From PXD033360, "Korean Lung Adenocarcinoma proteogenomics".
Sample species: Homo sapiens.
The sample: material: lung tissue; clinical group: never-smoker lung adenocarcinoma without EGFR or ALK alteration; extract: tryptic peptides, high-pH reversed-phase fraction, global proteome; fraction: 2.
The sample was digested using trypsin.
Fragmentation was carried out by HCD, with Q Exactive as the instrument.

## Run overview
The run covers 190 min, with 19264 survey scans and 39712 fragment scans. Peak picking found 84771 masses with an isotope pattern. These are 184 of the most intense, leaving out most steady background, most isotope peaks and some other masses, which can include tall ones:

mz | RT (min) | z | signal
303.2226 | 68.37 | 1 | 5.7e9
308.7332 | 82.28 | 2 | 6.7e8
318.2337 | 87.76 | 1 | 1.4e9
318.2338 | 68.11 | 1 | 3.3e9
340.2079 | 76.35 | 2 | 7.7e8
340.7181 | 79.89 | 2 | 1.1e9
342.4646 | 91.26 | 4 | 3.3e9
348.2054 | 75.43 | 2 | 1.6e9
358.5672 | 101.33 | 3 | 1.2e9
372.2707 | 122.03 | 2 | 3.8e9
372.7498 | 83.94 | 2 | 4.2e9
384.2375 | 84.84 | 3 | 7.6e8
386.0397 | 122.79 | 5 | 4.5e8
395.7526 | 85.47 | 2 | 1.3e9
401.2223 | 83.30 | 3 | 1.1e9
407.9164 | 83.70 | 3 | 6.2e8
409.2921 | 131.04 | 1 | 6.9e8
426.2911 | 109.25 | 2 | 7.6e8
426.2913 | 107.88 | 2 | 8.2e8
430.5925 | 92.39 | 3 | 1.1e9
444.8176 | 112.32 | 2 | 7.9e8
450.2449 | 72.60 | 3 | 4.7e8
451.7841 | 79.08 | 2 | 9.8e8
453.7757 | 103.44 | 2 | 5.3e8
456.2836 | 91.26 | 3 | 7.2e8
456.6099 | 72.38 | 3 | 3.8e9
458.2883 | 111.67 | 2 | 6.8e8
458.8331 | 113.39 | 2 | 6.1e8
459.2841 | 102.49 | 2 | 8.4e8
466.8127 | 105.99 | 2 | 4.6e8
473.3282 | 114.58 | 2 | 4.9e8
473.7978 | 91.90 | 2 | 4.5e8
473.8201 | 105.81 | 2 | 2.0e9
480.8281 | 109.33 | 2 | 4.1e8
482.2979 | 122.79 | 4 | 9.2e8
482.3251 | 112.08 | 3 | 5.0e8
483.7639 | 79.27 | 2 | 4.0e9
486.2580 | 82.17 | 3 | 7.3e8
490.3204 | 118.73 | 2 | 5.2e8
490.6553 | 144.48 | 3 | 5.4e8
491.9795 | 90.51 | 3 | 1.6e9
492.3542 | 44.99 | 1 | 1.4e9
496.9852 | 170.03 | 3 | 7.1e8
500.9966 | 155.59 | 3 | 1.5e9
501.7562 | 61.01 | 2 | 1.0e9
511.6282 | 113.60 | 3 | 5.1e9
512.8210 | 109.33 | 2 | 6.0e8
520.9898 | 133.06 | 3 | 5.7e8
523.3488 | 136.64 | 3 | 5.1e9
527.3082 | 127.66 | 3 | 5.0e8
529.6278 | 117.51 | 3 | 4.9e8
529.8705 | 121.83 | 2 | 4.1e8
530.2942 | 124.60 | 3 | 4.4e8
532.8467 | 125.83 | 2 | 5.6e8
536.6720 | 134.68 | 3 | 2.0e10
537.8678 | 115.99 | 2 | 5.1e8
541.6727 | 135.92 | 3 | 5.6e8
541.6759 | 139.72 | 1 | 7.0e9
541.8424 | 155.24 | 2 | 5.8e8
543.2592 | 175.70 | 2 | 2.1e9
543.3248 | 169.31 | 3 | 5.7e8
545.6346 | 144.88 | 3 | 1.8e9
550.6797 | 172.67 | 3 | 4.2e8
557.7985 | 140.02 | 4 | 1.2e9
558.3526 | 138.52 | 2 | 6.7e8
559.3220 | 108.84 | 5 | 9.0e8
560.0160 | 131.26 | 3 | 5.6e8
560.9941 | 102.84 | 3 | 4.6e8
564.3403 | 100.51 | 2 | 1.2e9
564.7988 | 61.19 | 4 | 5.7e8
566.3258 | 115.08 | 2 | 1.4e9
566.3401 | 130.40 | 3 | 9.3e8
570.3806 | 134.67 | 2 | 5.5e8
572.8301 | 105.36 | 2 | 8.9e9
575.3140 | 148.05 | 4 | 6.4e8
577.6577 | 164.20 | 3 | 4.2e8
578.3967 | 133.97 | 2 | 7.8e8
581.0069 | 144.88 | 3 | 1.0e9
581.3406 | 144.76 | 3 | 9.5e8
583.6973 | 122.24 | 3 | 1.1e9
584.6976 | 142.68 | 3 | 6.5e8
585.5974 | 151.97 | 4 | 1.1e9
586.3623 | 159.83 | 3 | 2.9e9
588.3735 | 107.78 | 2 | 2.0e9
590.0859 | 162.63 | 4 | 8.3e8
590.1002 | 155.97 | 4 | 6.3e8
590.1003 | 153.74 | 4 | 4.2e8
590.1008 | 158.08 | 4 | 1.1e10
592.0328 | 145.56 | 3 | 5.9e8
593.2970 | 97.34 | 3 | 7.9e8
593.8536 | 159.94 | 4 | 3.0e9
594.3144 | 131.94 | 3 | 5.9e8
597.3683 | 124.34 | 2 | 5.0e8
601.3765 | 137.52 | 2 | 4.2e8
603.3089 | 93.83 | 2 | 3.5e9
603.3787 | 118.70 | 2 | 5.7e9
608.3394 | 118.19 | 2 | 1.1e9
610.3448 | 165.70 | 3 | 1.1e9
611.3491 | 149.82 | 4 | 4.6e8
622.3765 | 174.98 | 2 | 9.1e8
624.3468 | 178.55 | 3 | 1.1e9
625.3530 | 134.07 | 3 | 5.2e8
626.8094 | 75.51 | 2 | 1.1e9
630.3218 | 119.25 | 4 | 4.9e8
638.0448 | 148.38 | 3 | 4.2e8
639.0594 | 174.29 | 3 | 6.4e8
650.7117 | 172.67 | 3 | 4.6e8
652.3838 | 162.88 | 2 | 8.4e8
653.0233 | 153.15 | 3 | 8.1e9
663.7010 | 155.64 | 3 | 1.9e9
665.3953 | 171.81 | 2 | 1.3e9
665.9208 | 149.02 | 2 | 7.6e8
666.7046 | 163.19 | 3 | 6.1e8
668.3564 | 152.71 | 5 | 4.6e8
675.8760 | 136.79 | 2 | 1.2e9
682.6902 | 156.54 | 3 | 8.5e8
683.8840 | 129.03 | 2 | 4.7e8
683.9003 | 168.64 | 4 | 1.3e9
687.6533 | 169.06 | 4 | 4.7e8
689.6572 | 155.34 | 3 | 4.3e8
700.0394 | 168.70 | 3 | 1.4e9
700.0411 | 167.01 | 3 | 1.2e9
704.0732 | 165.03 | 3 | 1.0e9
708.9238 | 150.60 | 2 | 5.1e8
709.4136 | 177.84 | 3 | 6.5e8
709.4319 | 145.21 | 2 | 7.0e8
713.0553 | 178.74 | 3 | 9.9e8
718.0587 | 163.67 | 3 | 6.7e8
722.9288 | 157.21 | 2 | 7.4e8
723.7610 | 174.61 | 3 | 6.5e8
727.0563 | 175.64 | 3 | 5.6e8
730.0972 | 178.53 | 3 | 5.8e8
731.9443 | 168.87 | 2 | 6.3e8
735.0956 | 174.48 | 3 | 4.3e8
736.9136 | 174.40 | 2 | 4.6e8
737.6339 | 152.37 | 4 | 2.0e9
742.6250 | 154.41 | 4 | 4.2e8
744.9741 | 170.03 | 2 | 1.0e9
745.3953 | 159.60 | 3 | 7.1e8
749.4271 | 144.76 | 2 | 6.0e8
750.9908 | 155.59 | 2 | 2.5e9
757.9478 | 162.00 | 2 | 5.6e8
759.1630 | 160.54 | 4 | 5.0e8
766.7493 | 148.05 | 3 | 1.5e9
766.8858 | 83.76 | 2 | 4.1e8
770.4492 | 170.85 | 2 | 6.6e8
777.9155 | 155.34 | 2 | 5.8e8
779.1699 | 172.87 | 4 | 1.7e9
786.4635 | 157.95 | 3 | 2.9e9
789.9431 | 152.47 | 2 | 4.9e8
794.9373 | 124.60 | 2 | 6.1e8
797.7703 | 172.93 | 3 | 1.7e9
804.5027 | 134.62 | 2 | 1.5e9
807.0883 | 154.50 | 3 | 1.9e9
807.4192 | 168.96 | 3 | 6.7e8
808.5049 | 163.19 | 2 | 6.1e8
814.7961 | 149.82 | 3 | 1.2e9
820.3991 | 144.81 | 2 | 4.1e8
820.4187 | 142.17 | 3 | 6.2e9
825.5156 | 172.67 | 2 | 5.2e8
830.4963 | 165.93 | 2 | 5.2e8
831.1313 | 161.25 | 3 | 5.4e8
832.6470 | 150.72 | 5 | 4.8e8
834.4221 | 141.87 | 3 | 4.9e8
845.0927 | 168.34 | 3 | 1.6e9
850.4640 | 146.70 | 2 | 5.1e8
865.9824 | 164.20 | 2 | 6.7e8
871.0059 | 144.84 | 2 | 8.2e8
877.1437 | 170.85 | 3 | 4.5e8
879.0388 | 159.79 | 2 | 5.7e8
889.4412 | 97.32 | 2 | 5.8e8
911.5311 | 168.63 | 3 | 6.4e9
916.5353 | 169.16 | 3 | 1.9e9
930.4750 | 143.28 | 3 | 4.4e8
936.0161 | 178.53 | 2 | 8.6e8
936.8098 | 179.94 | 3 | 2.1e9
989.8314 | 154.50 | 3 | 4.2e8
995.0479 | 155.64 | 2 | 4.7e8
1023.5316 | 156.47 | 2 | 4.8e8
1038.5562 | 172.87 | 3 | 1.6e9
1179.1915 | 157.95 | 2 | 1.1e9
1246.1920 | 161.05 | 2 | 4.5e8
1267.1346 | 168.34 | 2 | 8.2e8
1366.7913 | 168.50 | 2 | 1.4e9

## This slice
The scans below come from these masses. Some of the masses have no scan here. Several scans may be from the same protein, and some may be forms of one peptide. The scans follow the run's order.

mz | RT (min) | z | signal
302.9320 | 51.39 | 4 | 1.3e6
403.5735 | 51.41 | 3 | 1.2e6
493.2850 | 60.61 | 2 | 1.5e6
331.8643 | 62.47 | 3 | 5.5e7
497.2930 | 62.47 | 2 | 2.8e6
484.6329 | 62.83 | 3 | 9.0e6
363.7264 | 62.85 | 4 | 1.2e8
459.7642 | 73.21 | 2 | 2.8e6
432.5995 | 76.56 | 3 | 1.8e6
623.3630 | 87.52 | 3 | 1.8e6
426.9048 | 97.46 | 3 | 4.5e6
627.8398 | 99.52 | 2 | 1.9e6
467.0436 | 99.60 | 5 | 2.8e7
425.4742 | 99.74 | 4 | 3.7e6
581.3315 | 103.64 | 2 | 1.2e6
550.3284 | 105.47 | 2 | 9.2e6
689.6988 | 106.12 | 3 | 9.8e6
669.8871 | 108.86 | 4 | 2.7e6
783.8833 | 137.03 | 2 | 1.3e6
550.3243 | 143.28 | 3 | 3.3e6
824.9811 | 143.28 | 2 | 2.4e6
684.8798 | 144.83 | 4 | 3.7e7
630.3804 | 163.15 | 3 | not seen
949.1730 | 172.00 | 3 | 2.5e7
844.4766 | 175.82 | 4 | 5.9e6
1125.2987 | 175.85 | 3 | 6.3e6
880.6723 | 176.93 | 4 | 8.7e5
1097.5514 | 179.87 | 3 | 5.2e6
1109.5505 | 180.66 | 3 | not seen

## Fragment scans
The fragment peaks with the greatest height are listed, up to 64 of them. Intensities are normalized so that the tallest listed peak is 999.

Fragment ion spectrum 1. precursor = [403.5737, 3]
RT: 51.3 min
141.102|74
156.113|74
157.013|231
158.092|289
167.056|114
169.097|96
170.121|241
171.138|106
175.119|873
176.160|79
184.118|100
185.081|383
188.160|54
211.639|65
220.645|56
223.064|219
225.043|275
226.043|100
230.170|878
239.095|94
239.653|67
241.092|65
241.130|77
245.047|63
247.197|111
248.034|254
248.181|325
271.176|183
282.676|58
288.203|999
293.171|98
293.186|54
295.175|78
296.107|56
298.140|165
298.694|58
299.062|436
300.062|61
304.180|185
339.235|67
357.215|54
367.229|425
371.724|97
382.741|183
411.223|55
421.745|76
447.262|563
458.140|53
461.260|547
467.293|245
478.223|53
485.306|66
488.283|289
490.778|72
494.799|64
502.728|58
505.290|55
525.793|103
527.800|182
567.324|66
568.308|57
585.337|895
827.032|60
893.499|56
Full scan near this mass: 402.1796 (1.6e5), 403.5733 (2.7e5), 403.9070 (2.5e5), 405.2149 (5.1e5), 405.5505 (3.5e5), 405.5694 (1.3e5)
Top hit: [TMT6plex]-HTRPAELR, probability 0.95
From: Calmodulin-regulated spectrin-associated protein 3 (CAMSAP3, Q9P1Y5)
Fragment ions:
288.203 y2
585.337 y5
230.170 whole tag
175.119 y1
461.260 b6++
367.229 b1
158.092 y1-NH3
488.283 y4
304.180 b3-NH3++
271.176 y2-NH3
298.140 PAE internal
184.118 b1++
293.171 y5++
169.097 PA internal
421.745 y7++
141.102 PA-CO internal
339.235 a1
567.324 y5-H2O
568.308 y5-NH3
411.223 PAEL internal

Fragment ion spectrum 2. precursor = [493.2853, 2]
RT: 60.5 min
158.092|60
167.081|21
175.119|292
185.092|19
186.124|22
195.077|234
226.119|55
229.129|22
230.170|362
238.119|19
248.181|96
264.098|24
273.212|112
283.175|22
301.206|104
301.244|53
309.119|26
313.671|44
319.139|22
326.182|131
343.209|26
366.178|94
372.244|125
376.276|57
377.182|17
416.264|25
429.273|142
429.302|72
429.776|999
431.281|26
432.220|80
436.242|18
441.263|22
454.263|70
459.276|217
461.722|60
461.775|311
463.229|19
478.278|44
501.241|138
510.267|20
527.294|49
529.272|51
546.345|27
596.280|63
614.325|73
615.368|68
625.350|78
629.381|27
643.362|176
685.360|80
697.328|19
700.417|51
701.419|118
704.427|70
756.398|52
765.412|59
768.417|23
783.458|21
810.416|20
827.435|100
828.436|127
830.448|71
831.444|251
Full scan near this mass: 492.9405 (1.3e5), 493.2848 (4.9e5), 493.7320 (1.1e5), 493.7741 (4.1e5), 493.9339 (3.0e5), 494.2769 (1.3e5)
Top hit: [TMT6plex]-AASPSPAR, probability 0.95
From: Calmodulin-regulated spectrin-associated protein 3 (CAMSAP3, Q9P1Y5)
Fragment ions:
230.170 whole tag
175.119 y1
459.276 b3
643.362 b5
326.182 y3-NH3
372.244 b2
273.212 a1
301.206 b1
685.360 y7
625.350 b5-H2O
614.325 y6
615.368 a5
158.092 y1-NH3
527.294 y5
343.209 y3
431.281 a3
229.129 y2-NH3
441.263 b3-H2O
510.267 y5-NH3

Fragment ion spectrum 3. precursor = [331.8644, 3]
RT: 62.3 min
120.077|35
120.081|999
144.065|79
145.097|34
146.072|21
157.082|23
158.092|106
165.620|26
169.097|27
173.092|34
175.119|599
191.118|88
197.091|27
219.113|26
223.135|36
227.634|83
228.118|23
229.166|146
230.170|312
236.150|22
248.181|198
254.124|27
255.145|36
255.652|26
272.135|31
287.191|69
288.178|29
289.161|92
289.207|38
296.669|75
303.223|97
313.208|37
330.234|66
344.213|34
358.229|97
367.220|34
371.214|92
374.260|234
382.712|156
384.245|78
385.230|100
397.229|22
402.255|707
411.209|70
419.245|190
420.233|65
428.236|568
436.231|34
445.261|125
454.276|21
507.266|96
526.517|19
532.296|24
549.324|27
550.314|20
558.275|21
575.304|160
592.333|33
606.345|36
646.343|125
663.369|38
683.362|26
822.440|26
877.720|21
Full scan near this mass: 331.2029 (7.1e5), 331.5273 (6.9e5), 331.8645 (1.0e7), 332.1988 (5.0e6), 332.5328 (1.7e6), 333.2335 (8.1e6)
Top hit: [TMT6plex]-TAFGGRR, probability 0.98
From: Coagulation factor XIII A chain (F13A1, P00488)
Fragment ions:
120.081 immonium F
402.255 b2
175.119 y1
428.236 y4-NH3
230.170 whole tag
374.260 a2
575.304 y5-NH3
646.343 y6-NH3
445.261 y4
158.092 y1-NH3
303.223 a1
371.214 y3-NH3
191.118 AF-CO internal
384.245 b2-H2O
296.669 y5++
663.369 b5
313.208 y2-H2O
606.345 b4
223.135 y4++
592.333 y5
549.324 b3
219.113 AF internal

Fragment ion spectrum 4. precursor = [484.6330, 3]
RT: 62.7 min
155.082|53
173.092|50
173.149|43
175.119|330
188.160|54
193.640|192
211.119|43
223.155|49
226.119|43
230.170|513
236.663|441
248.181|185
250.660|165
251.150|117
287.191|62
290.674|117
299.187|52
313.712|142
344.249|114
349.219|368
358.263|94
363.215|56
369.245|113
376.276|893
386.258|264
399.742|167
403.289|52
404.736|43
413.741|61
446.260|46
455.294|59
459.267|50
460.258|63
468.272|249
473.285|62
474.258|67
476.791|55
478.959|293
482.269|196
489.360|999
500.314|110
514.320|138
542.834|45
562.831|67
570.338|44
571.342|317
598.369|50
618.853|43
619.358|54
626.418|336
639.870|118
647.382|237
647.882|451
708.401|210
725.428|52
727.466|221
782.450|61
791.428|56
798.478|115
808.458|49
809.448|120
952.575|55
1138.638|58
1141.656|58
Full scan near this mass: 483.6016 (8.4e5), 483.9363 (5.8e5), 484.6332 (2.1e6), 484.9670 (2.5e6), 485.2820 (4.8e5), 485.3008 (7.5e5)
Top hit: [TMT6plex]-RNPQTHLK[TMT6plex], probability 0.99
From: Catalase (CAT, P04040)
Fragment ions:
489.360 y2
376.276 y1
230.170 whole tag
626.418 y3
478.959 precursor-NH3+++
727.466 y4
708.401 b4-NH3
482.269 b6++
193.640 b1++
250.660 b2++
313.712 y3++
809.448 b5-NH3
290.674 b3-NH3++
251.150 HL internal
500.314 b2
358.263 y1-H2O
413.741 b5++
363.215 b4++
952.575 y6
476.791 y6++
725.428 b4
299.187 b3++
223.155 HL-CO internal
808.458 b5-H2O
226.119 PQ internal
404.736 b5-H2O++

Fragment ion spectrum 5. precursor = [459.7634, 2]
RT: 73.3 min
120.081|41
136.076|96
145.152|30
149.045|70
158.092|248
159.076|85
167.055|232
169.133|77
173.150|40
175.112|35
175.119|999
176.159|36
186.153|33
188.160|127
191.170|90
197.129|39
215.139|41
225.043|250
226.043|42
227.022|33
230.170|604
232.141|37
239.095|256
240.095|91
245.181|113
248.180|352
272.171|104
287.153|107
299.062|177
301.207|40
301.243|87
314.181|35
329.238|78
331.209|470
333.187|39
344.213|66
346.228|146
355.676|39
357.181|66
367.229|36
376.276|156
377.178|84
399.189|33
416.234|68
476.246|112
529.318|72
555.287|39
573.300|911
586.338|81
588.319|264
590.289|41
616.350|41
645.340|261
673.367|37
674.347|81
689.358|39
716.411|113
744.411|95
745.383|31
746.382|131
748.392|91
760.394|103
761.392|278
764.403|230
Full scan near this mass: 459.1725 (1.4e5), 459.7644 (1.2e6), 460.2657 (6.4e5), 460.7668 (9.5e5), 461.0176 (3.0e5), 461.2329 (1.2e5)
Top hit: [TMT6plex]-VGSDGVR, probability 0.70
From: F-box/LRR-repeat protein 15 (FBXL15, Q9H469), if the peptide is right
Fragment ions:
175.119 y1
230.170 whole tag
331.209 y3
588.319 b4
645.340 b5
158.092 y1-NH3
716.411 a6
744.411 b6
301.243 a1
329.238 b1
590.289 y6
314.181 y3-NH3

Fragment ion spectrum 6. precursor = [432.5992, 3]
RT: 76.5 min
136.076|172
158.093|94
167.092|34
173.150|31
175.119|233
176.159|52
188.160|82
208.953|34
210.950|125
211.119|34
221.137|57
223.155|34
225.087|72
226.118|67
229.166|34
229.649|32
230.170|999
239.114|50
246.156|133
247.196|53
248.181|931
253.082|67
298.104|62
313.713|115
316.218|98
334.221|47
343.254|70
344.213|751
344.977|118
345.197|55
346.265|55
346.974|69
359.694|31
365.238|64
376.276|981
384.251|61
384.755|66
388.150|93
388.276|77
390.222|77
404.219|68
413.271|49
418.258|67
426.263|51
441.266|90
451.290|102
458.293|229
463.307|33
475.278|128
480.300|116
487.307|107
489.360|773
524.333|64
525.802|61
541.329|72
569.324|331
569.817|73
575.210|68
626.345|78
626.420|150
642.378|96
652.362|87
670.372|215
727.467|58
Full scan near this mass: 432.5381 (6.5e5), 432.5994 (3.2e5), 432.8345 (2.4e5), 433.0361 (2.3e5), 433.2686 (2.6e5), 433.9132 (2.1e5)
Compared with scan 4, the neutral mass is about 156.10 Da lighter. Recurring here: that scan's y1, y2, y3, y3++ and y4. Shifted by that mass, divided by the ion's charge: scan 4's b2 to 344.213 (b1 here), b4 to 569.324 (b3 here), b6++ to 404.219 (b5++ here).
Top hit: [TMT6plex]-NPQTHLK[TMT6plex], probability 0.99
From: Catalase (CAT, P04040)
Fragment ions:
230.170 whole tag
376.276 y1
489.360 y2
344.213 b1
569.324 b3
670.372 b4
626.420 y3
313.713 y3++
316.218 a1
642.378 a4
441.266 b2
652.362 b4-H2O
541.329 a3
404.219 b5++
226.118 PQ internal
727.467 y4
239.114 TH internal
413.271 a2
211.119 TH-CO internal

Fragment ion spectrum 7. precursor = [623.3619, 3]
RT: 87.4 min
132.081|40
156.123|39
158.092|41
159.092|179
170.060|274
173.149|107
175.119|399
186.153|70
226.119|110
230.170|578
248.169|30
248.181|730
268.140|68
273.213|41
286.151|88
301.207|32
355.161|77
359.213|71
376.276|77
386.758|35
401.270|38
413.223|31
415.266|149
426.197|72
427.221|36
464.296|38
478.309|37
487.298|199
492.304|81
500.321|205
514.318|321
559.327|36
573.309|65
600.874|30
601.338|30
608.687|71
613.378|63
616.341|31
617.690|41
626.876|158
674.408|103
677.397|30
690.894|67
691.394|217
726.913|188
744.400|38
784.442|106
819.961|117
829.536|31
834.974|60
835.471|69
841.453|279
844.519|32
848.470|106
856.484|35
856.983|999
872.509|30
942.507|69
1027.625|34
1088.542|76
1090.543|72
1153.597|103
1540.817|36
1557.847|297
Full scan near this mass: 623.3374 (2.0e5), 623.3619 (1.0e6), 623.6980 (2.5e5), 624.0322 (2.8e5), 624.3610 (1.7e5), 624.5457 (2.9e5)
Top hit: [TMT6plex]-AGK[TMT6plex]GGPTPQEAIQR, probability 0.99
From: Charged multivesicular body protein 4b (CHMP4B, Q9H444)
Fragment ions:
230.170 whole tag
175.119 y1
514.318 b7++
841.453 y7
691.394 b10++
487.298 y4
726.913 b11++
626.876 b9++
415.266 b5++
784.442 y13++
1153.597 y11
286.151 y2-NH3
355.161 PQE internal
426.197 PQEA internal
942.507 y8
273.213 a1
617.690 precursor-NH3+++
158.092 y1-NH3
744.400 y6
386.758 b4++
1027.625 b7
301.207 b1
616.341 y5
829.536 b5

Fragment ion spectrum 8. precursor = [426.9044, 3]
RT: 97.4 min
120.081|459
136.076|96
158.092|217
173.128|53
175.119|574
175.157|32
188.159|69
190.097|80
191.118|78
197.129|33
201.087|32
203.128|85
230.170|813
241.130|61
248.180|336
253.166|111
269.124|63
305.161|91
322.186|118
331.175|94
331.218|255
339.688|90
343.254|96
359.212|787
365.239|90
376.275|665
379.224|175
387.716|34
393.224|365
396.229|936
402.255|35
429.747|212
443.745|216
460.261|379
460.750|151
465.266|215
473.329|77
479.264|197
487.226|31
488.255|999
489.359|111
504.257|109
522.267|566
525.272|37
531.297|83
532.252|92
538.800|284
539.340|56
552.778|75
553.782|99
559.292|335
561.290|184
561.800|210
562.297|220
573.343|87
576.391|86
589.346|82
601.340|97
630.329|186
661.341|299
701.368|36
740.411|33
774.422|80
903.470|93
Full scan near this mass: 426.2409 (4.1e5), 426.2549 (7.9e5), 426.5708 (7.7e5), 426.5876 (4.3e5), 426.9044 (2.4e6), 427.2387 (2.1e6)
Top hit: [TMT6plex]-EEIREAFR, probability 0.95
From: Calmodulin-1 (CALM1, P0DP23) (or a close relative)
Fragment ions:
488.255 b2
396.229 y6++
230.170 whole tag
359.212 b1
175.119 y1
522.267 y4
120.081 immonium F
460.261 a2
393.224 y3
661.341 y5-NH3
331.218 a1
158.092 y1-NH3
443.745 b5++
479.264 b6++
379.224 b4++
460.750 y7++
322.186 y2
504.257 y4-H2O
601.340 b3
331.175 y5-NH3++
903.470 y7-NH3
305.161 y2-NH3
339.688 y5++
573.343 a3
774.422 y6-NH3
387.716 y6-NH3++
740.411 b4-NH3
201.087 EA internal

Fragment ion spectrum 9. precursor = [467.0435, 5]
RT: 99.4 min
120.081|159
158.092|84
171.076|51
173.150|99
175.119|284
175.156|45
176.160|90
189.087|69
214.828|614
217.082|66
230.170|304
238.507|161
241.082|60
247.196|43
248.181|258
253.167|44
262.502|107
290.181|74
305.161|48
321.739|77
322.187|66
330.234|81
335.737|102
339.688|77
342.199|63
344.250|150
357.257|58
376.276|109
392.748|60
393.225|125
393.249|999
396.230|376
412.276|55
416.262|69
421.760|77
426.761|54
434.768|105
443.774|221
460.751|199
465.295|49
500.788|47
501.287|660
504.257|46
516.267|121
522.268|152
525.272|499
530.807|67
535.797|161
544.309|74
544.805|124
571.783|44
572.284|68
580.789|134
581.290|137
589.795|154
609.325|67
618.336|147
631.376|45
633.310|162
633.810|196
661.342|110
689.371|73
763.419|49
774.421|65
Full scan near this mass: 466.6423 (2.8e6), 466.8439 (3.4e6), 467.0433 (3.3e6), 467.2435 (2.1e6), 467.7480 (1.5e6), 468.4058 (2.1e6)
Top hit: [TMT6plex]-M[Oxidation]K[TMT6plex]DTDSEEEIREAFR selected as M+1, probability 0.90
From: Calmodulin-1 (CALM1, P0DP23)
Fragment ions:
525.272 y8++
396.230 y6++
230.170 whole tag
175.119 y1
460.751 y7++
633.810 y10++ iso1
633.310 y10++
120.081 immonium F
589.795 y9++
522.268 y4
581.290 y9-H2O++ iso1
580.789 y9-H2O++
393.225 y3
516.267 y8-H2O++
661.342 y5-NH3
158.092 y1-NH3
339.688 y5++
689.371 K[TMT6plex]DTD internal
322.187 y2
774.421 y6-NH3
305.161 y2-NH3
504.257 y4-H2O

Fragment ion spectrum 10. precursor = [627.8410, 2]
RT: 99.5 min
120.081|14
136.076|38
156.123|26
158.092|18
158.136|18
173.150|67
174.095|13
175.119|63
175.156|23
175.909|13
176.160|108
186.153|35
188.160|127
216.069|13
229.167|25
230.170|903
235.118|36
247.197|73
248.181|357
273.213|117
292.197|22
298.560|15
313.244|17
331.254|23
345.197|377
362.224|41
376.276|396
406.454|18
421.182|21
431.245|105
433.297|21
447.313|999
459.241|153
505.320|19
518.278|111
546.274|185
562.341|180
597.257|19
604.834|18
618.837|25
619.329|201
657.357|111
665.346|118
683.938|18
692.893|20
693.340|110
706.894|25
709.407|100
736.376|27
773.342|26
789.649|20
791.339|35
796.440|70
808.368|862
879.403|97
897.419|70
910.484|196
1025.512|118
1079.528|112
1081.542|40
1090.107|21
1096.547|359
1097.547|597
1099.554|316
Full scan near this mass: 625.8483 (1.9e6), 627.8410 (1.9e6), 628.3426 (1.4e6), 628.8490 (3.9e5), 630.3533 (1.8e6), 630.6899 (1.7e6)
Top hit: [TMT6plex]-DNSFDAK[TMT6plex], probability 0.99
From: Nucleolar and coiled-body phosphoprotein 1 (NOLC1, Q14978)
Fragment ions:
447.313 y2
230.170 whole tag
808.368 b5
376.276 y1
345.197 b1
619.329 precursor-NH3++
910.484 y6
546.274 b3
562.341 y3
459.241 b2
665.346 a4
518.278 a3
693.340 b4
431.245 a2
709.407 y4
879.403 b6
796.440 y5
791.339 b5-NH3
618.837 precursor-H2O++
120.081 immonium F

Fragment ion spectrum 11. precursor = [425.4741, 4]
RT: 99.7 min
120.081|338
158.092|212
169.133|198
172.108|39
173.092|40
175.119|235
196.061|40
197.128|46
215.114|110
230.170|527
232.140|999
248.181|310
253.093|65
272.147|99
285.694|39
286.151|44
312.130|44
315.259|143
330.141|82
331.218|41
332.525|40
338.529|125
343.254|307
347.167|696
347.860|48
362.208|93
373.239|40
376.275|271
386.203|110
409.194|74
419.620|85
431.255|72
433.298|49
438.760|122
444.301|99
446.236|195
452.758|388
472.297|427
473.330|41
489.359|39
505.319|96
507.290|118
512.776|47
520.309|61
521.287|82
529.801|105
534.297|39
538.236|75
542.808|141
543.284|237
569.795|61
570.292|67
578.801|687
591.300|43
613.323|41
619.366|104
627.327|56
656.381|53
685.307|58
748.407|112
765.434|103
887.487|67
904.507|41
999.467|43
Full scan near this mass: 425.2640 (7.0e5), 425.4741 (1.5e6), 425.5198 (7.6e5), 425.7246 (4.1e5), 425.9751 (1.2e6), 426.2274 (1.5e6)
Top hit: [TMT6plex]-LEFERHDPVDGR, probability 0.99
From: Calcium uptake protein 1, mitochondrial (MICU1, Q9BPX6)
Fragment ions:
232.140 y2
347.167 y3
578.801 b7++
230.170 whole tag
472.297 b2
452.758 b5++
120.081 immonium F
343.254 b1
543.284 y5
175.119 y1
158.092 y1-NH3
169.133 PV-CO internal
446.236 y4
315.259 a1
748.407 b4
215.114 y2-NH3
386.203 b7+++
619.366 b3
444.301 a2
272.147 y5++
330.141 y3-NH3
521.287 b6++
538.236 ERHD internal
409.194 RHD internal
887.487 b5-NH3
570.292 b7-NH3++
253.093 HD internal
569.795 b7-H2O++
627.327 b8++
347.860 b6+++
512.776 b6-NH3++
197.128 PV internal
286.151 ER internal
904.507 b5

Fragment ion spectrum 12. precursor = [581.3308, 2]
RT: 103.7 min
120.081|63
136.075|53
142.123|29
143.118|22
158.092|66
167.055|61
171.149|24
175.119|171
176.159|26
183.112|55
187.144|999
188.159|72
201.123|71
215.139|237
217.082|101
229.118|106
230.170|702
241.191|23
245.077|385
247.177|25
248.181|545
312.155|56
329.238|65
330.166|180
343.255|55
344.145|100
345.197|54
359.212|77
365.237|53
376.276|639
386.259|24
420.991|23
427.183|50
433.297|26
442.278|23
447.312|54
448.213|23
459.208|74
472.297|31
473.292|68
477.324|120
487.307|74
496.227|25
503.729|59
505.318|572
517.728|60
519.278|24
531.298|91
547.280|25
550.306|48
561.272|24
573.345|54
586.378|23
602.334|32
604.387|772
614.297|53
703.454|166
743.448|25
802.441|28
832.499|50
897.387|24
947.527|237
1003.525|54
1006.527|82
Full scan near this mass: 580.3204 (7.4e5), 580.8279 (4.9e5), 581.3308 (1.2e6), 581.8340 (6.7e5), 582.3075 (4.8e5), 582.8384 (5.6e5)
Top hit: TIDEVVEK[TMT6plex], probability 0.99
From: Presequence protease, mitochondrial (PITRM1, Q5JRX3)
Fragment ions:
187.144 a2
604.387 y3
230.170 whole tag
376.276 y1
505.318 y2
245.077 DE internal
215.139 b2
947.527 y6
330.166 b3
703.454 y4
229.118 ID internal
217.082 DE-CO internal
344.145 DEV internal
459.208 b4
487.307 y2-H2O
201.123 ID-CO internal
312.155 b3-H2O
832.499 y5
586.378 y3-H2O

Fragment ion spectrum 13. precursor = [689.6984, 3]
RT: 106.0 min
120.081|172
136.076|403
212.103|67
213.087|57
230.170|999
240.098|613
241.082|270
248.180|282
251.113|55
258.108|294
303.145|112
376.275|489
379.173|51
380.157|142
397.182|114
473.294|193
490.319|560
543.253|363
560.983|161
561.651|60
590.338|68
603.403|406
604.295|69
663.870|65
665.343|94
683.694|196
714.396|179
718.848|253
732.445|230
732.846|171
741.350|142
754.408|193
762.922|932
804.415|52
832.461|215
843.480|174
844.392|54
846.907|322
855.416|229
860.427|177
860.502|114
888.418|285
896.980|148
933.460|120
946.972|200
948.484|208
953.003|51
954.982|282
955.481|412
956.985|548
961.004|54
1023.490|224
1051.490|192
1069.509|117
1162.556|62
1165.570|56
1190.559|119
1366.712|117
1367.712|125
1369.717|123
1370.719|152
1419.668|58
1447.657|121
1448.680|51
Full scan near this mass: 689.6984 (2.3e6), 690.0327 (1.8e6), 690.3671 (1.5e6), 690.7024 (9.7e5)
Top hit: [Acetyl]-SQERPTFYRQELNK[TMT6plex], probability 0.99
From: Mitogen-activated protein kinase 14 (MAPK14, Q16539)
Fragment ions:
230.170 whole tag
762.922 y10++
240.098 b2-H2O
490.319 y2
376.275 y1
603.403 y3
136.076 immonium Y
543.253 b4
258.108 b2
888.418 b7
241.082 b2-NH3
732.445 y4
1023.490 a8
832.461 y11-NH3++
683.694 precursor-H2O+++
473.294 y2-NH3
754.408 y10-NH3++
1051.490 b8
714.396 y9++
860.427 a7
843.480 y5-NH3
120.081 immonium F
732.846 b11++
560.983 y11+++
896.980 y12-NH3++
741.350 b6
1447.657 b11-NH3
1190.559 b9-NH3
860.502 y5
665.343 PTFYR internal
604.295 b9++
590.338 y7++
663.870 y8++
961.004 y13-NH3++

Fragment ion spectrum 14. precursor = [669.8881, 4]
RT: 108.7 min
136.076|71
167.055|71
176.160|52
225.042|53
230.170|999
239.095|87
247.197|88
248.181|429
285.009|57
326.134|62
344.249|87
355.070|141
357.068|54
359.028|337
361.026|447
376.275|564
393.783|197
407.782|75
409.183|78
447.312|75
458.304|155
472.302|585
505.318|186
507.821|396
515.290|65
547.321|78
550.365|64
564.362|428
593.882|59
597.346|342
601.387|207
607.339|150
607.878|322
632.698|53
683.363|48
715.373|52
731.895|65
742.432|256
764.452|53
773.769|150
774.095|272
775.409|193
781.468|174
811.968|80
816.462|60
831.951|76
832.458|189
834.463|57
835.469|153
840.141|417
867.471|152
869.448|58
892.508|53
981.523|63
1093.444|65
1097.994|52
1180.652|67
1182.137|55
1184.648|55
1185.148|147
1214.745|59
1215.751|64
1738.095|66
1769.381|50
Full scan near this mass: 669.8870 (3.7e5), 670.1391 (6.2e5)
Top hit: [TMT6plex]-QK[TMT6plex]VEALSPGDRQQIYEK[TMT6plex], probability 0.99
From: Presequence protease, mitochondrial (PITRM1, Q5JRX3)
Fragment ions:
230.170 whole tag
472.302 b4++
376.275 y1
564.362 b6++
507.821 b5++
597.346 y7++
607.878 b7++
742.432 b10++
775.409 y11++
505.318 y2
781.468 y4
867.471 y13++
773.769 y16+++
811.968 b11-NH3++
547.321 b11+++
831.951 y12++
407.782 b3++
136.076 immonium Y
731.895 y10++
1215.751 b7 iso1
981.523 y15++
1214.745 b7
632.698 b13+++
892.508 y5-NH3
683.363 y9++

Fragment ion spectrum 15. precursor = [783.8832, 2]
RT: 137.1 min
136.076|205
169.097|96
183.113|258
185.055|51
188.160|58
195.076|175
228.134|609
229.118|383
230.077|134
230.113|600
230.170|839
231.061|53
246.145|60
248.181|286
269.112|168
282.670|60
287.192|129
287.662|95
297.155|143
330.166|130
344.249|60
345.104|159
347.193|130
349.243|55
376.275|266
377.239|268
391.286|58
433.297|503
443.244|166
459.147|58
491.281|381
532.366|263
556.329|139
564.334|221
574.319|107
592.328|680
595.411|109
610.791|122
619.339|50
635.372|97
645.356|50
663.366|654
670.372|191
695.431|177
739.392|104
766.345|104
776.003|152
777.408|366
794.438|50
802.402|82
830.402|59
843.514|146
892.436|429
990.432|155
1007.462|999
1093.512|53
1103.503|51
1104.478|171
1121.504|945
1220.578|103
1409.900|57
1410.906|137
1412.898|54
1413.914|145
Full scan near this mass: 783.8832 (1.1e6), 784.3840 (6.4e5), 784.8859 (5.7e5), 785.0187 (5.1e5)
Top hit: [TMT6plex]-FNTANDDNVTQV, probability 0.99
From: Catalase (CAT, P04040)
Fragment ions:
1007.462 b7
1121.504 b8
230.170 whole tag
592.328 b3
663.366 b4
228.134 y2-H2O
230.113 TQ internal
892.436 b6
229.118 y2-NH3
491.281 b2
777.408 b5
377.239 b1
564.334 a3
1104.478 b8-NH3
345.104 NDD internal
990.432 b7-NH3
230.077 ND internal
330.166 y3-NH3
347.193 y3
574.319 b3-H2O
1220.578 b9
635.372 a4
246.145 y2
459.147 NDDN internal
349.243 a1
1093.512 a8
231.061 DD internal
1103.503 b8-H2O
645.356 b4-H2O

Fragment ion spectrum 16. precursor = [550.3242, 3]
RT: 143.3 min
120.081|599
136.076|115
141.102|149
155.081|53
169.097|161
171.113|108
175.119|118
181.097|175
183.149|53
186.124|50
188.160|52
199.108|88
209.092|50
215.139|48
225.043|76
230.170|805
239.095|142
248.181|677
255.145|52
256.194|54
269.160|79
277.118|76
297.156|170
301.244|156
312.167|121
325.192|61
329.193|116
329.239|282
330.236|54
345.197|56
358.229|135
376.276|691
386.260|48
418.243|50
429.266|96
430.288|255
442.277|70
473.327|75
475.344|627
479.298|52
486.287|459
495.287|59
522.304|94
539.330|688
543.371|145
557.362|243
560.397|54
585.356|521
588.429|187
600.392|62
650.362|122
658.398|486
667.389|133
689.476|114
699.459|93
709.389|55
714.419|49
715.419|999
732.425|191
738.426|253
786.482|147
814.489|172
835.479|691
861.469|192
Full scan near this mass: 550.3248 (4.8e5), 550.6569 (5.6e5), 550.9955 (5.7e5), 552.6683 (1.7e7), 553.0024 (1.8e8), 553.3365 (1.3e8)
Top hit: [TMT6plex]-VTLN[Deamidated]GVPAQPLGPR, probability 0.99
From: Intercellular adhesion molecule 1 (ICAM1, P05362)
Fragment ions:
715.419 b5
230.170 whole tag
835.479 y8
539.330 y5
658.398 b4
329.239 b1
430.288 b2
738.426 y7
814.489 b6
297.156 PAQ internal
301.244 a1
543.371 b3
667.389 y6
650.362 y6-NH3
312.167 y3-NH3
175.119 y1
329.193 y3
522.304 y5-NH3
442.277 y4
255.145 y2-NH3
418.243 y8++

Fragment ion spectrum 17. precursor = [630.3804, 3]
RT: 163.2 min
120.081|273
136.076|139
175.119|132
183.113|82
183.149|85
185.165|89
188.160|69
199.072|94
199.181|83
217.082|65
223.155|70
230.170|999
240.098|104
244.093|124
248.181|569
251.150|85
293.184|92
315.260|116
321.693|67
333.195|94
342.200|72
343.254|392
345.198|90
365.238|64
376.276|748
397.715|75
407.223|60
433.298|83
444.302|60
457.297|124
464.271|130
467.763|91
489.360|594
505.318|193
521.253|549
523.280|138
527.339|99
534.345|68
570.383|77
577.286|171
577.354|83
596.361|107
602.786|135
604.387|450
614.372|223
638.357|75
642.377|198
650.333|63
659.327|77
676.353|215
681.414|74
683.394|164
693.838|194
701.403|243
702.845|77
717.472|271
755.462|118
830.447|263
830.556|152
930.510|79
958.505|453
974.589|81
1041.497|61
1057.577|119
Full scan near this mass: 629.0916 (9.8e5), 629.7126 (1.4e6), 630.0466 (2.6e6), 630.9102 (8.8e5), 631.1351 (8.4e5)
Top hit: [TMT6plex]-LPSSSEQVILDLK[TMT6plex] selected as M+2, probability 0.99
From: Protein MTSS 1 (MTSS1, O43312)
Fragment ions:
230.170 whole tag
376.276 y1
489.360 y2
958.505 b7
604.387 y3
343.254 b1
717.472 y4
830.447 b6
701.403 b5
614.372 b4
683.394 b5-H2O
830.556 y5
1057.577 b8
315.260 a1
596.361 b4-H2O
527.339 b3
930.510 a7
342.200 ILD internal

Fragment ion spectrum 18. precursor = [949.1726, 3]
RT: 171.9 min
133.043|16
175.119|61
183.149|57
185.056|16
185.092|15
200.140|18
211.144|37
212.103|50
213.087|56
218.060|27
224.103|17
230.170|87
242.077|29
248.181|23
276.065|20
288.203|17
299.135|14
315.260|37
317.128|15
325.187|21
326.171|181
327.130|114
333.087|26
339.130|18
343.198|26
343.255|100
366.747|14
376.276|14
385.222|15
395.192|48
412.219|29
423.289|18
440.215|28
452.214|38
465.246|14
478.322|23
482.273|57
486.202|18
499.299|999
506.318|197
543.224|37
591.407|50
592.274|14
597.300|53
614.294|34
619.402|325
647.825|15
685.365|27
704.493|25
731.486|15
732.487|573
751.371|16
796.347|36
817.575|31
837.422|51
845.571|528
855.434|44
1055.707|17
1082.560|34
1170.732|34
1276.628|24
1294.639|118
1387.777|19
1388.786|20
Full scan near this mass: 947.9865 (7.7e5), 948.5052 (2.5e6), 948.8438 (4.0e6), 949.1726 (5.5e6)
Top hit: [TMT6plex]-LYILLPLDC[Carbamidomethyl]GVPDNLSM[Oxidation]ADPNIR selected as M+1, probability 0.80; alternatively [TMT6plex]-LYILLPLDC[Carbamidomethyl]GVP[Oxidation]DNLSMADPNIR selected as M+1, probability 0.10
Too few site-determining ions to place the modification firmly.
From: Stimulator of interferon genes protein (STING1, Q86WV6)
Fragment ions for the first candidate:
499.299 y4
732.487 b4
845.571 b5
619.402 b3
506.318 b2
326.171 PLD internal
1294.639 y12-CH4SO
327.130 PDN internal
343.255 b1
230.170 whole tag
175.119 y1
482.273 y4-NH3
183.149 LP-CO internal
213.087 PD internal
597.300 y5-NH3
212.103 PN internal
591.407 a3
855.434 y8-CH4SO
315.260 a1
543.224 PLDC[Carbamidomethyl]G internal
211.144 LP internal
1082.560 y10-CH4SO
1170.732 b8
817.575 a5
440.215 PDNL internal
685.365 y6
218.060 C[Carbamidomethyl]G internal
333.087 DC[Carbamidomethyl]G internal
704.493 a4
478.322 a2
325.187 PNI internal
1388.786 b10 iso1
276.065 DC[Carbamidomethyl] internal
1387.777 b10
486.202 PLDC[Carbamidomethyl] internal
288.203 y2
1055.707 b7
133.043 immonium C(cam)
185.092 PD-CO internal
317.128 C[Carbamidomethyl]GV internal
385.222 y3-NH3

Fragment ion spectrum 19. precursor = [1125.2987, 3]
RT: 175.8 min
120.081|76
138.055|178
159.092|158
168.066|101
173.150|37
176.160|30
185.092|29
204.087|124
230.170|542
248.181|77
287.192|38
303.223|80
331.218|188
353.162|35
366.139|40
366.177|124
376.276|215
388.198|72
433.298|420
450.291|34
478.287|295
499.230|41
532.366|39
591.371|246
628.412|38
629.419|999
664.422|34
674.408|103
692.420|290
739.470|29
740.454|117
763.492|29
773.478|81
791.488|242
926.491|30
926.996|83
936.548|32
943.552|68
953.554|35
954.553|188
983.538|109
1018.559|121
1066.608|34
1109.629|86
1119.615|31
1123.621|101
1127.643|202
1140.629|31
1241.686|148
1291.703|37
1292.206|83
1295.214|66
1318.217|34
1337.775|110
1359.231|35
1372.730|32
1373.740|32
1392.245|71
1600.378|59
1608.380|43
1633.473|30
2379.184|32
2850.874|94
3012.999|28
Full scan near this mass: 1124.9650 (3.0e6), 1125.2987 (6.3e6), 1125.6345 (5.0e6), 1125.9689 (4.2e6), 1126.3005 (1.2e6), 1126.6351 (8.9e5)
Top hit: [TMT6plex]-TFLTVYWTPERVELAPLPSWQPVGK[TMT6plex] selected as M+1, probability 0.99
From: Intercellular adhesion molecule 1 (ICAM1, P05362)
Fragment ions:
629.419 y4
230.170 whole tag
433.298 y2
478.287 b2
692.420 b4
591.371 b3
791.488 b5
376.276 y1
1127.643 y8
954.553 b6
331.218 b1
159.092 immonium W
1241.686 b8
1018.559 b15++
740.454 y5-NH3
1337.775 y10
674.408 b4-H2O
1123.621 b17++
1109.629 y8-H2O
926.996 b13++ iso1
1292.206 y20++ iso1
773.478 b5-H2O
303.223 a1
120.081 immonium F
943.552 y6
499.230 PSWQ internal
532.366 y3
1291.703 y20++
953.554 y15++
1066.608 y17++
450.291 a2
664.422 a4
1372.730 b21++
936.548 b6-H2O
1140.629 b7
926.491 b13++
763.492 a5
185.092 PS internal

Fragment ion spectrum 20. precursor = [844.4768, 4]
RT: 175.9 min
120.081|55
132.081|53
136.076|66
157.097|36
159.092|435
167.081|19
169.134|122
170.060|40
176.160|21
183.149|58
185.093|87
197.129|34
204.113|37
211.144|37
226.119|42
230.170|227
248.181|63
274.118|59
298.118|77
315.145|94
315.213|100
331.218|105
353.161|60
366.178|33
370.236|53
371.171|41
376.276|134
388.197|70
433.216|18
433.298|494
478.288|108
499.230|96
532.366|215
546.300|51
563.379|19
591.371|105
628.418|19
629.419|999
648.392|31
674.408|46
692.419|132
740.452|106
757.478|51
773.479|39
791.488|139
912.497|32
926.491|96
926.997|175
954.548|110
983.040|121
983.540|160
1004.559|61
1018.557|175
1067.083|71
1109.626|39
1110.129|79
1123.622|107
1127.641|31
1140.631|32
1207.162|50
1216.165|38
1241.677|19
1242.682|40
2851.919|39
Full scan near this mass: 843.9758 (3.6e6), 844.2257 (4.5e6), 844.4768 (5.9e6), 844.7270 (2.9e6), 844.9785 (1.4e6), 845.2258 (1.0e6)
Top hit: [TMT6plex]-TFLTVYWTPERVELAPLPSWQPVGK[TMT6plex] selected as M+2, probability 0.99
From: Intercellular adhesion molecule 1 (ICAM1, P05362)
Fragment ions:
629.419 y4
433.298 y2
159.092 immonium W
230.170 whole tag
532.366 y3
1018.557 b15++
926.997 b13++ iso1
983.540 b14++ iso1
791.488 b5
376.276 y1
692.419 b4
169.134 PV-CO internal
983.040 b14++
954.548 b6
478.288 b2
1123.622 b17++
740.452 y5-NH3
591.371 b3
331.218 b1
315.213 y4++
499.230 PSWQ internal
926.491 b13++
315.145 WQ internal
185.093 PS internal
1067.083 b16++
136.076 immonium Y
353.161 PSW-H2O internal
274.118 SW internal
183.149 PL-CO internal
120.081 immonium F
757.478 y5
1207.162 b19-NH3++
674.408 b4-H2O
226.119 QP internal
371.171 PSW internal
1242.682 b8 iso1
773.479 b5-H2O
1109.626 y8-H2O
211.144 PL internal
157.097 VG internal
197.129 PV internal
1140.631 b7
1127.641 y8
1241.677 b8
167.081 PS-H2O internal
563.379 a3

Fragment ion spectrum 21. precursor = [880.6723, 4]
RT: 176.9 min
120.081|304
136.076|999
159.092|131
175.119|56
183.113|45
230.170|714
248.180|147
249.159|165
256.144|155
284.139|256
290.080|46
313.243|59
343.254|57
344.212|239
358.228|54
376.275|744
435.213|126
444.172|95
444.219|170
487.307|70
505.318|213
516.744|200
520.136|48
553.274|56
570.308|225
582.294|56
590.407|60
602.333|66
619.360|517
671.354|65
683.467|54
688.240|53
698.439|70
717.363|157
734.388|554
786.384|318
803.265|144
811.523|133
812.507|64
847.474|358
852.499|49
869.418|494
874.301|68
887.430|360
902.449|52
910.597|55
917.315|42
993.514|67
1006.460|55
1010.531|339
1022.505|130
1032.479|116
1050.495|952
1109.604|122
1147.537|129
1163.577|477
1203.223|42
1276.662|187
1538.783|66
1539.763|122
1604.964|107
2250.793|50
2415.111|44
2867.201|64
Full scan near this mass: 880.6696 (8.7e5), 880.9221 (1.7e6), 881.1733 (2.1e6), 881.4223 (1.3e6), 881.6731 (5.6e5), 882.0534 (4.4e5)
Top hit: [TMT6plex]-NPETDTYILFNPWC[Carbamidomethyl]EDDAVYLDNEK[TMT6plex], probability 0.99
From: Coagulation factor XIII A chain (F13A1, P00488)
Fragment ions:
136.076 immonium Y
1050.495 b7
376.275 y1
230.170 whole tag
734.388 y4
619.360 y3
869.418 b6-H2O
1163.577 b8
887.430 b6
847.474 y5
1010.531 y6
786.384 b5
120.081 immonium F
284.139 PW internal
344.212 b1
570.308 b3
505.318 y2
1276.662 b9
717.363 y4-NH3
256.144 PW-CO internal
803.265 PWC[Carbamidomethyl]EDD internal
159.092 immonium W
1022.505 a7
1109.604 y7
1032.479 b7-H2O
444.172 PWC[Carbamidomethyl] internal
487.307 y2-H2O
993.514 y6-NH3
602.333 y3-NH3
671.354 b4
688.240 PWC[Carbamidomethyl]ED internal
520.136 C[Carbamidomethyl]EDD internal
290.080 C[Carbamidomethyl]E internal
Apparently also in the isolation window: [TMT6plex]-GAVGALLVFDLTK[TMT6plex], 2+, precursor 881.55. Ions: b2 358.228, y3 590.407, b6 698.439, b7 811.523, y5 852.499, b8 910.597

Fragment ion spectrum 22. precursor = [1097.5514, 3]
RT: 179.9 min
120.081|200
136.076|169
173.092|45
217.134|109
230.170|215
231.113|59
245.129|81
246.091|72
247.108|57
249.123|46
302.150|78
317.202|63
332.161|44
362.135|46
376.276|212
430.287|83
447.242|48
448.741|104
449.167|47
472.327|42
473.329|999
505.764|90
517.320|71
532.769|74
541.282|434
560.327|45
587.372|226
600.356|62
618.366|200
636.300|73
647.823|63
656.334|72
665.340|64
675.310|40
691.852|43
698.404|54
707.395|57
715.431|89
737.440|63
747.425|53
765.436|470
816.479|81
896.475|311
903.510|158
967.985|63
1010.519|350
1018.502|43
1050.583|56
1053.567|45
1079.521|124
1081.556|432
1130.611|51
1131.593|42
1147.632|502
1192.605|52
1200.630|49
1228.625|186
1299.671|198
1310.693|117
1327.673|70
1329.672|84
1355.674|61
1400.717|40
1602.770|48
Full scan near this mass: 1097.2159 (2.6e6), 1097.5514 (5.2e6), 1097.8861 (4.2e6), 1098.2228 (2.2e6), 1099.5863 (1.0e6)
Top hit: [TMT6plex]-SLSTFMNAFTASDYTLYPFSTQNPK[TMT6plex] selected as M+1, probability 0.99
From: Presequence protease, mitochondrial (PITRM1, Q5JRX3)
Fragment ions:
473.329 y2
1147.632 y8
765.436 b5
1081.556 b8
1010.519 b7
896.475 b6
587.372 y3
230.170 whole tag
376.276 y1
618.366 b4
120.081 immonium F
1228.625 b9
136.076 immonium Y
903.510 y6
1310.693 y9
217.134 PF-CO internal
715.431 y4
1329.672 b10
430.287 b2
816.479 y5
245.129 PF internal
246.091 MN internal
517.320 b3
317.202 b1
737.440 a5
600.356 b4-H2O
231.113 TF-H2O internal
1050.583 y7
698.404 y4-NH3
747.425 b5-H2O
1130.611 y8-NH3
1200.630 a9
1602.770 b13
249.123 TF internal
173.092 TA internal
1053.567 a8
332.161 PFS internal
675.310 PFSTQN internal
1400.717 b11

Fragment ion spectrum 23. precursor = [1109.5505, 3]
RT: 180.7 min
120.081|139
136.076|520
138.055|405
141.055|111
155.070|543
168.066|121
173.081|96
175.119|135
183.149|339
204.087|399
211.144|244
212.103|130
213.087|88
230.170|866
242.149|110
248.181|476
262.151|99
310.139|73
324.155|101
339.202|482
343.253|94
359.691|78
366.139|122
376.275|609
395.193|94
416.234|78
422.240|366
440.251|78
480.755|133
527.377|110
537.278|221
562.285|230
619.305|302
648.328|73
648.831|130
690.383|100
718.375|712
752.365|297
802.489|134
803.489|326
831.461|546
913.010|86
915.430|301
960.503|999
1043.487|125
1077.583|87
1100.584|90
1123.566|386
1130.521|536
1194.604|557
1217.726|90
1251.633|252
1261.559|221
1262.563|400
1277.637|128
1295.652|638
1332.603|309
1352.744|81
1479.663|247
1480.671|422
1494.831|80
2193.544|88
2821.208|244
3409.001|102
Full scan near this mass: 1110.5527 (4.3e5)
Top hit: [TMT6plex]-AGTC[Carbamidomethyl]VLEYATPLQTLFAMSQYSQAGFSR, probability 0.99
From: Stimulator of interferon genes protein (STING1, Q86WV6)
Fragment ions:
960.503 b7
230.170 whole tag
718.375 b5
1295.652 b10
1194.604 b9
831.461 b6
1130.521 y10
136.076 immonium Y
339.202 PLQ internal
1480.671 y13 iso1
1123.566 b8
183.149 PL-CO internal
1332.603 y12
619.305 b4
915.430 y8
752.365 y7
1479.663 y13
211.144 PL internal
537.278 y5
1261.559 y11
120.081 immonium F
175.119 y1
1277.637 b10-H2O
1043.487 y9
242.149 LQ internal
690.383 a5
262.151 y2
440.251 TPLQ internal

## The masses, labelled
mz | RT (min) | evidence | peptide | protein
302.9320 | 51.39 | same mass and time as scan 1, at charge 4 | [TMT6plex]-HTRPAELR | CAMSAP3
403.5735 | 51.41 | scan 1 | [TMT6plex]-HTRPAELR | CAMSAP3
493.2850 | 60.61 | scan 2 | [TMT6plex]-AASPSPAR | CAMSAP3
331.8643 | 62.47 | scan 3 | [TMT6plex]-TAFGGRR | F13A1
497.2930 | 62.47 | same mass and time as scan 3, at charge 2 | [TMT6plex]-TAFGGRR | F13A1
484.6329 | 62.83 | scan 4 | [TMT6plex]-RNPQTHLK[TMT6plex] | CAT
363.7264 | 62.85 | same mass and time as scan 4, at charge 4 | [TMT6plex]-RNPQTHLK[TMT6plex] | CAT
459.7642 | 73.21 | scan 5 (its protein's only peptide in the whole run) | [TMT6plex]-VGSDGVR (uncertain) | FBXL15, if the peptide is right (rests on one peptide)
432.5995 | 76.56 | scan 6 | [TMT6plex]-NPQTHLK[TMT6plex] | CAT
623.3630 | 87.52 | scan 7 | [TMT6plex]-AGK[TMT6plex]GGPTPQEAIQR | CHMP4B
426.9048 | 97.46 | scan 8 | [TMT6plex]-EEIREAFR | CALM1 (or a close relative)
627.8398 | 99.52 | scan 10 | [TMT6plex]-DNSFDAK[TMT6plex] | NOLC1
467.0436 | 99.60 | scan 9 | [TMT6plex]-M[Oxidation]K[TMT6plex]DTDSEEEIREAFR selected as M+1 | CALM1
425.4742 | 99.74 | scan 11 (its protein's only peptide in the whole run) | [TMT6plex]-LEFERHDPVDGR | MICU1 (rests on one peptide)
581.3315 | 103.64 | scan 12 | TIDEVVEK[TMT6plex] | PITRM1
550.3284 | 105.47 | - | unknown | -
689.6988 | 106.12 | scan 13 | [Acetyl]-SQERPTFYRQELNK[TMT6plex] | MAPK14
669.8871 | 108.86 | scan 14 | [TMT6plex]-QK[TMT6plex]VEALSPGDRQQIYEK[TMT6plex] | PITRM1
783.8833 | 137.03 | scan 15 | [TMT6plex]-FNTANDDNVTQV | CAT
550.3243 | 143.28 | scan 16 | [TMT6plex]-VTLN[Deamidated]GVPAQPLGPR | ICAM1
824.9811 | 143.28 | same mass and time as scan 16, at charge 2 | [TMT6plex]-VTLN[Deamidated]GVPAQPLGPR | ICAM1
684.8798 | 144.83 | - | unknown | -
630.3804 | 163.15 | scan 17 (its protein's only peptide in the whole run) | [TMT6plex]-LPSSSEQVILDLK[TMT6plex] selected as M+2 | MTSS1 (rests on one peptide)
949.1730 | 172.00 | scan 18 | [TMT6plex]-LYILLPLDC[Carbamidomethyl]GVPDNLSM[Oxidation]ADPNIR selected as M+1 (site uncertain) | STING1
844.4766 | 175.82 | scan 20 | [TMT6plex]-TFLTVYWTPERVELAPLPSWQPVGK[TMT6plex] selected as M+2 | ICAM1
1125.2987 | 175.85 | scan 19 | [TMT6plex]-TFLTVYWTPERVELAPLPSWQPVGK[TMT6plex] selected as M+1 | ICAM1
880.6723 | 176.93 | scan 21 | [TMT6plex]-NPETDTYILFNPWC[Carbamidomethyl]EDDAVYLDNEK[TMT6plex] | F13A1
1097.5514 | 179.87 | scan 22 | [TMT6plex]-SLSTFMNAFTASDYTLYPFSTQNPK[TMT6plex] selected as M+1 | PITRM1
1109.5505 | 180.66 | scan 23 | [TMT6plex]-AGTC[Carbamidomethyl]VLEYATPLQTLFAMSQYSQAGFSR | STING1

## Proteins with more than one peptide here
- Scans 1 and 2: 2 peptides of Calmodulin-regulated spectrin-associated protein 3 (CAMSAP3, Q9P1Y5). These scans cover residues 754-761 and 783-790 of its 1249 residues.
- Scans 3 and 21: 2 peptides of Coagulation factor XIII A chain (F13A1, P00488). These scans cover residues 7-13 and 176-200 of its 732 residues.
- Scans 4, 6 and 15: 3 peptides of Catalase (CAT, P04040). These scans cover residues 170-177 and 432-443 of its 527 residues.
- Scans 8 and 9: 2 peptides of Calmodulin-1 (CALM1, P0DP23). These scans cover residues 77-91 of its 149 residues. 1 of the peptides could also come from a close relative.
- Scans 12, 14 and 22: 3 peptides of Presequence protease, mitochondrial (PITRM1, Q5JRX3). These scans cover residues 130-154, 411-418 and 524-540 of its 1037 residues.
- Scans 16, 19 and 20: 2 peptides of Intercellular adhesion molecule 1 (ICAM1, P05362). These scans cover residues 105-129 and 340-353 of its 532 residues.
- Scans 18 and 23: 2 peptides of Stimulator of interferon genes protein (STING1, Q86WV6). These scans cover residues 198-220 and 254-281 of its 379 residues.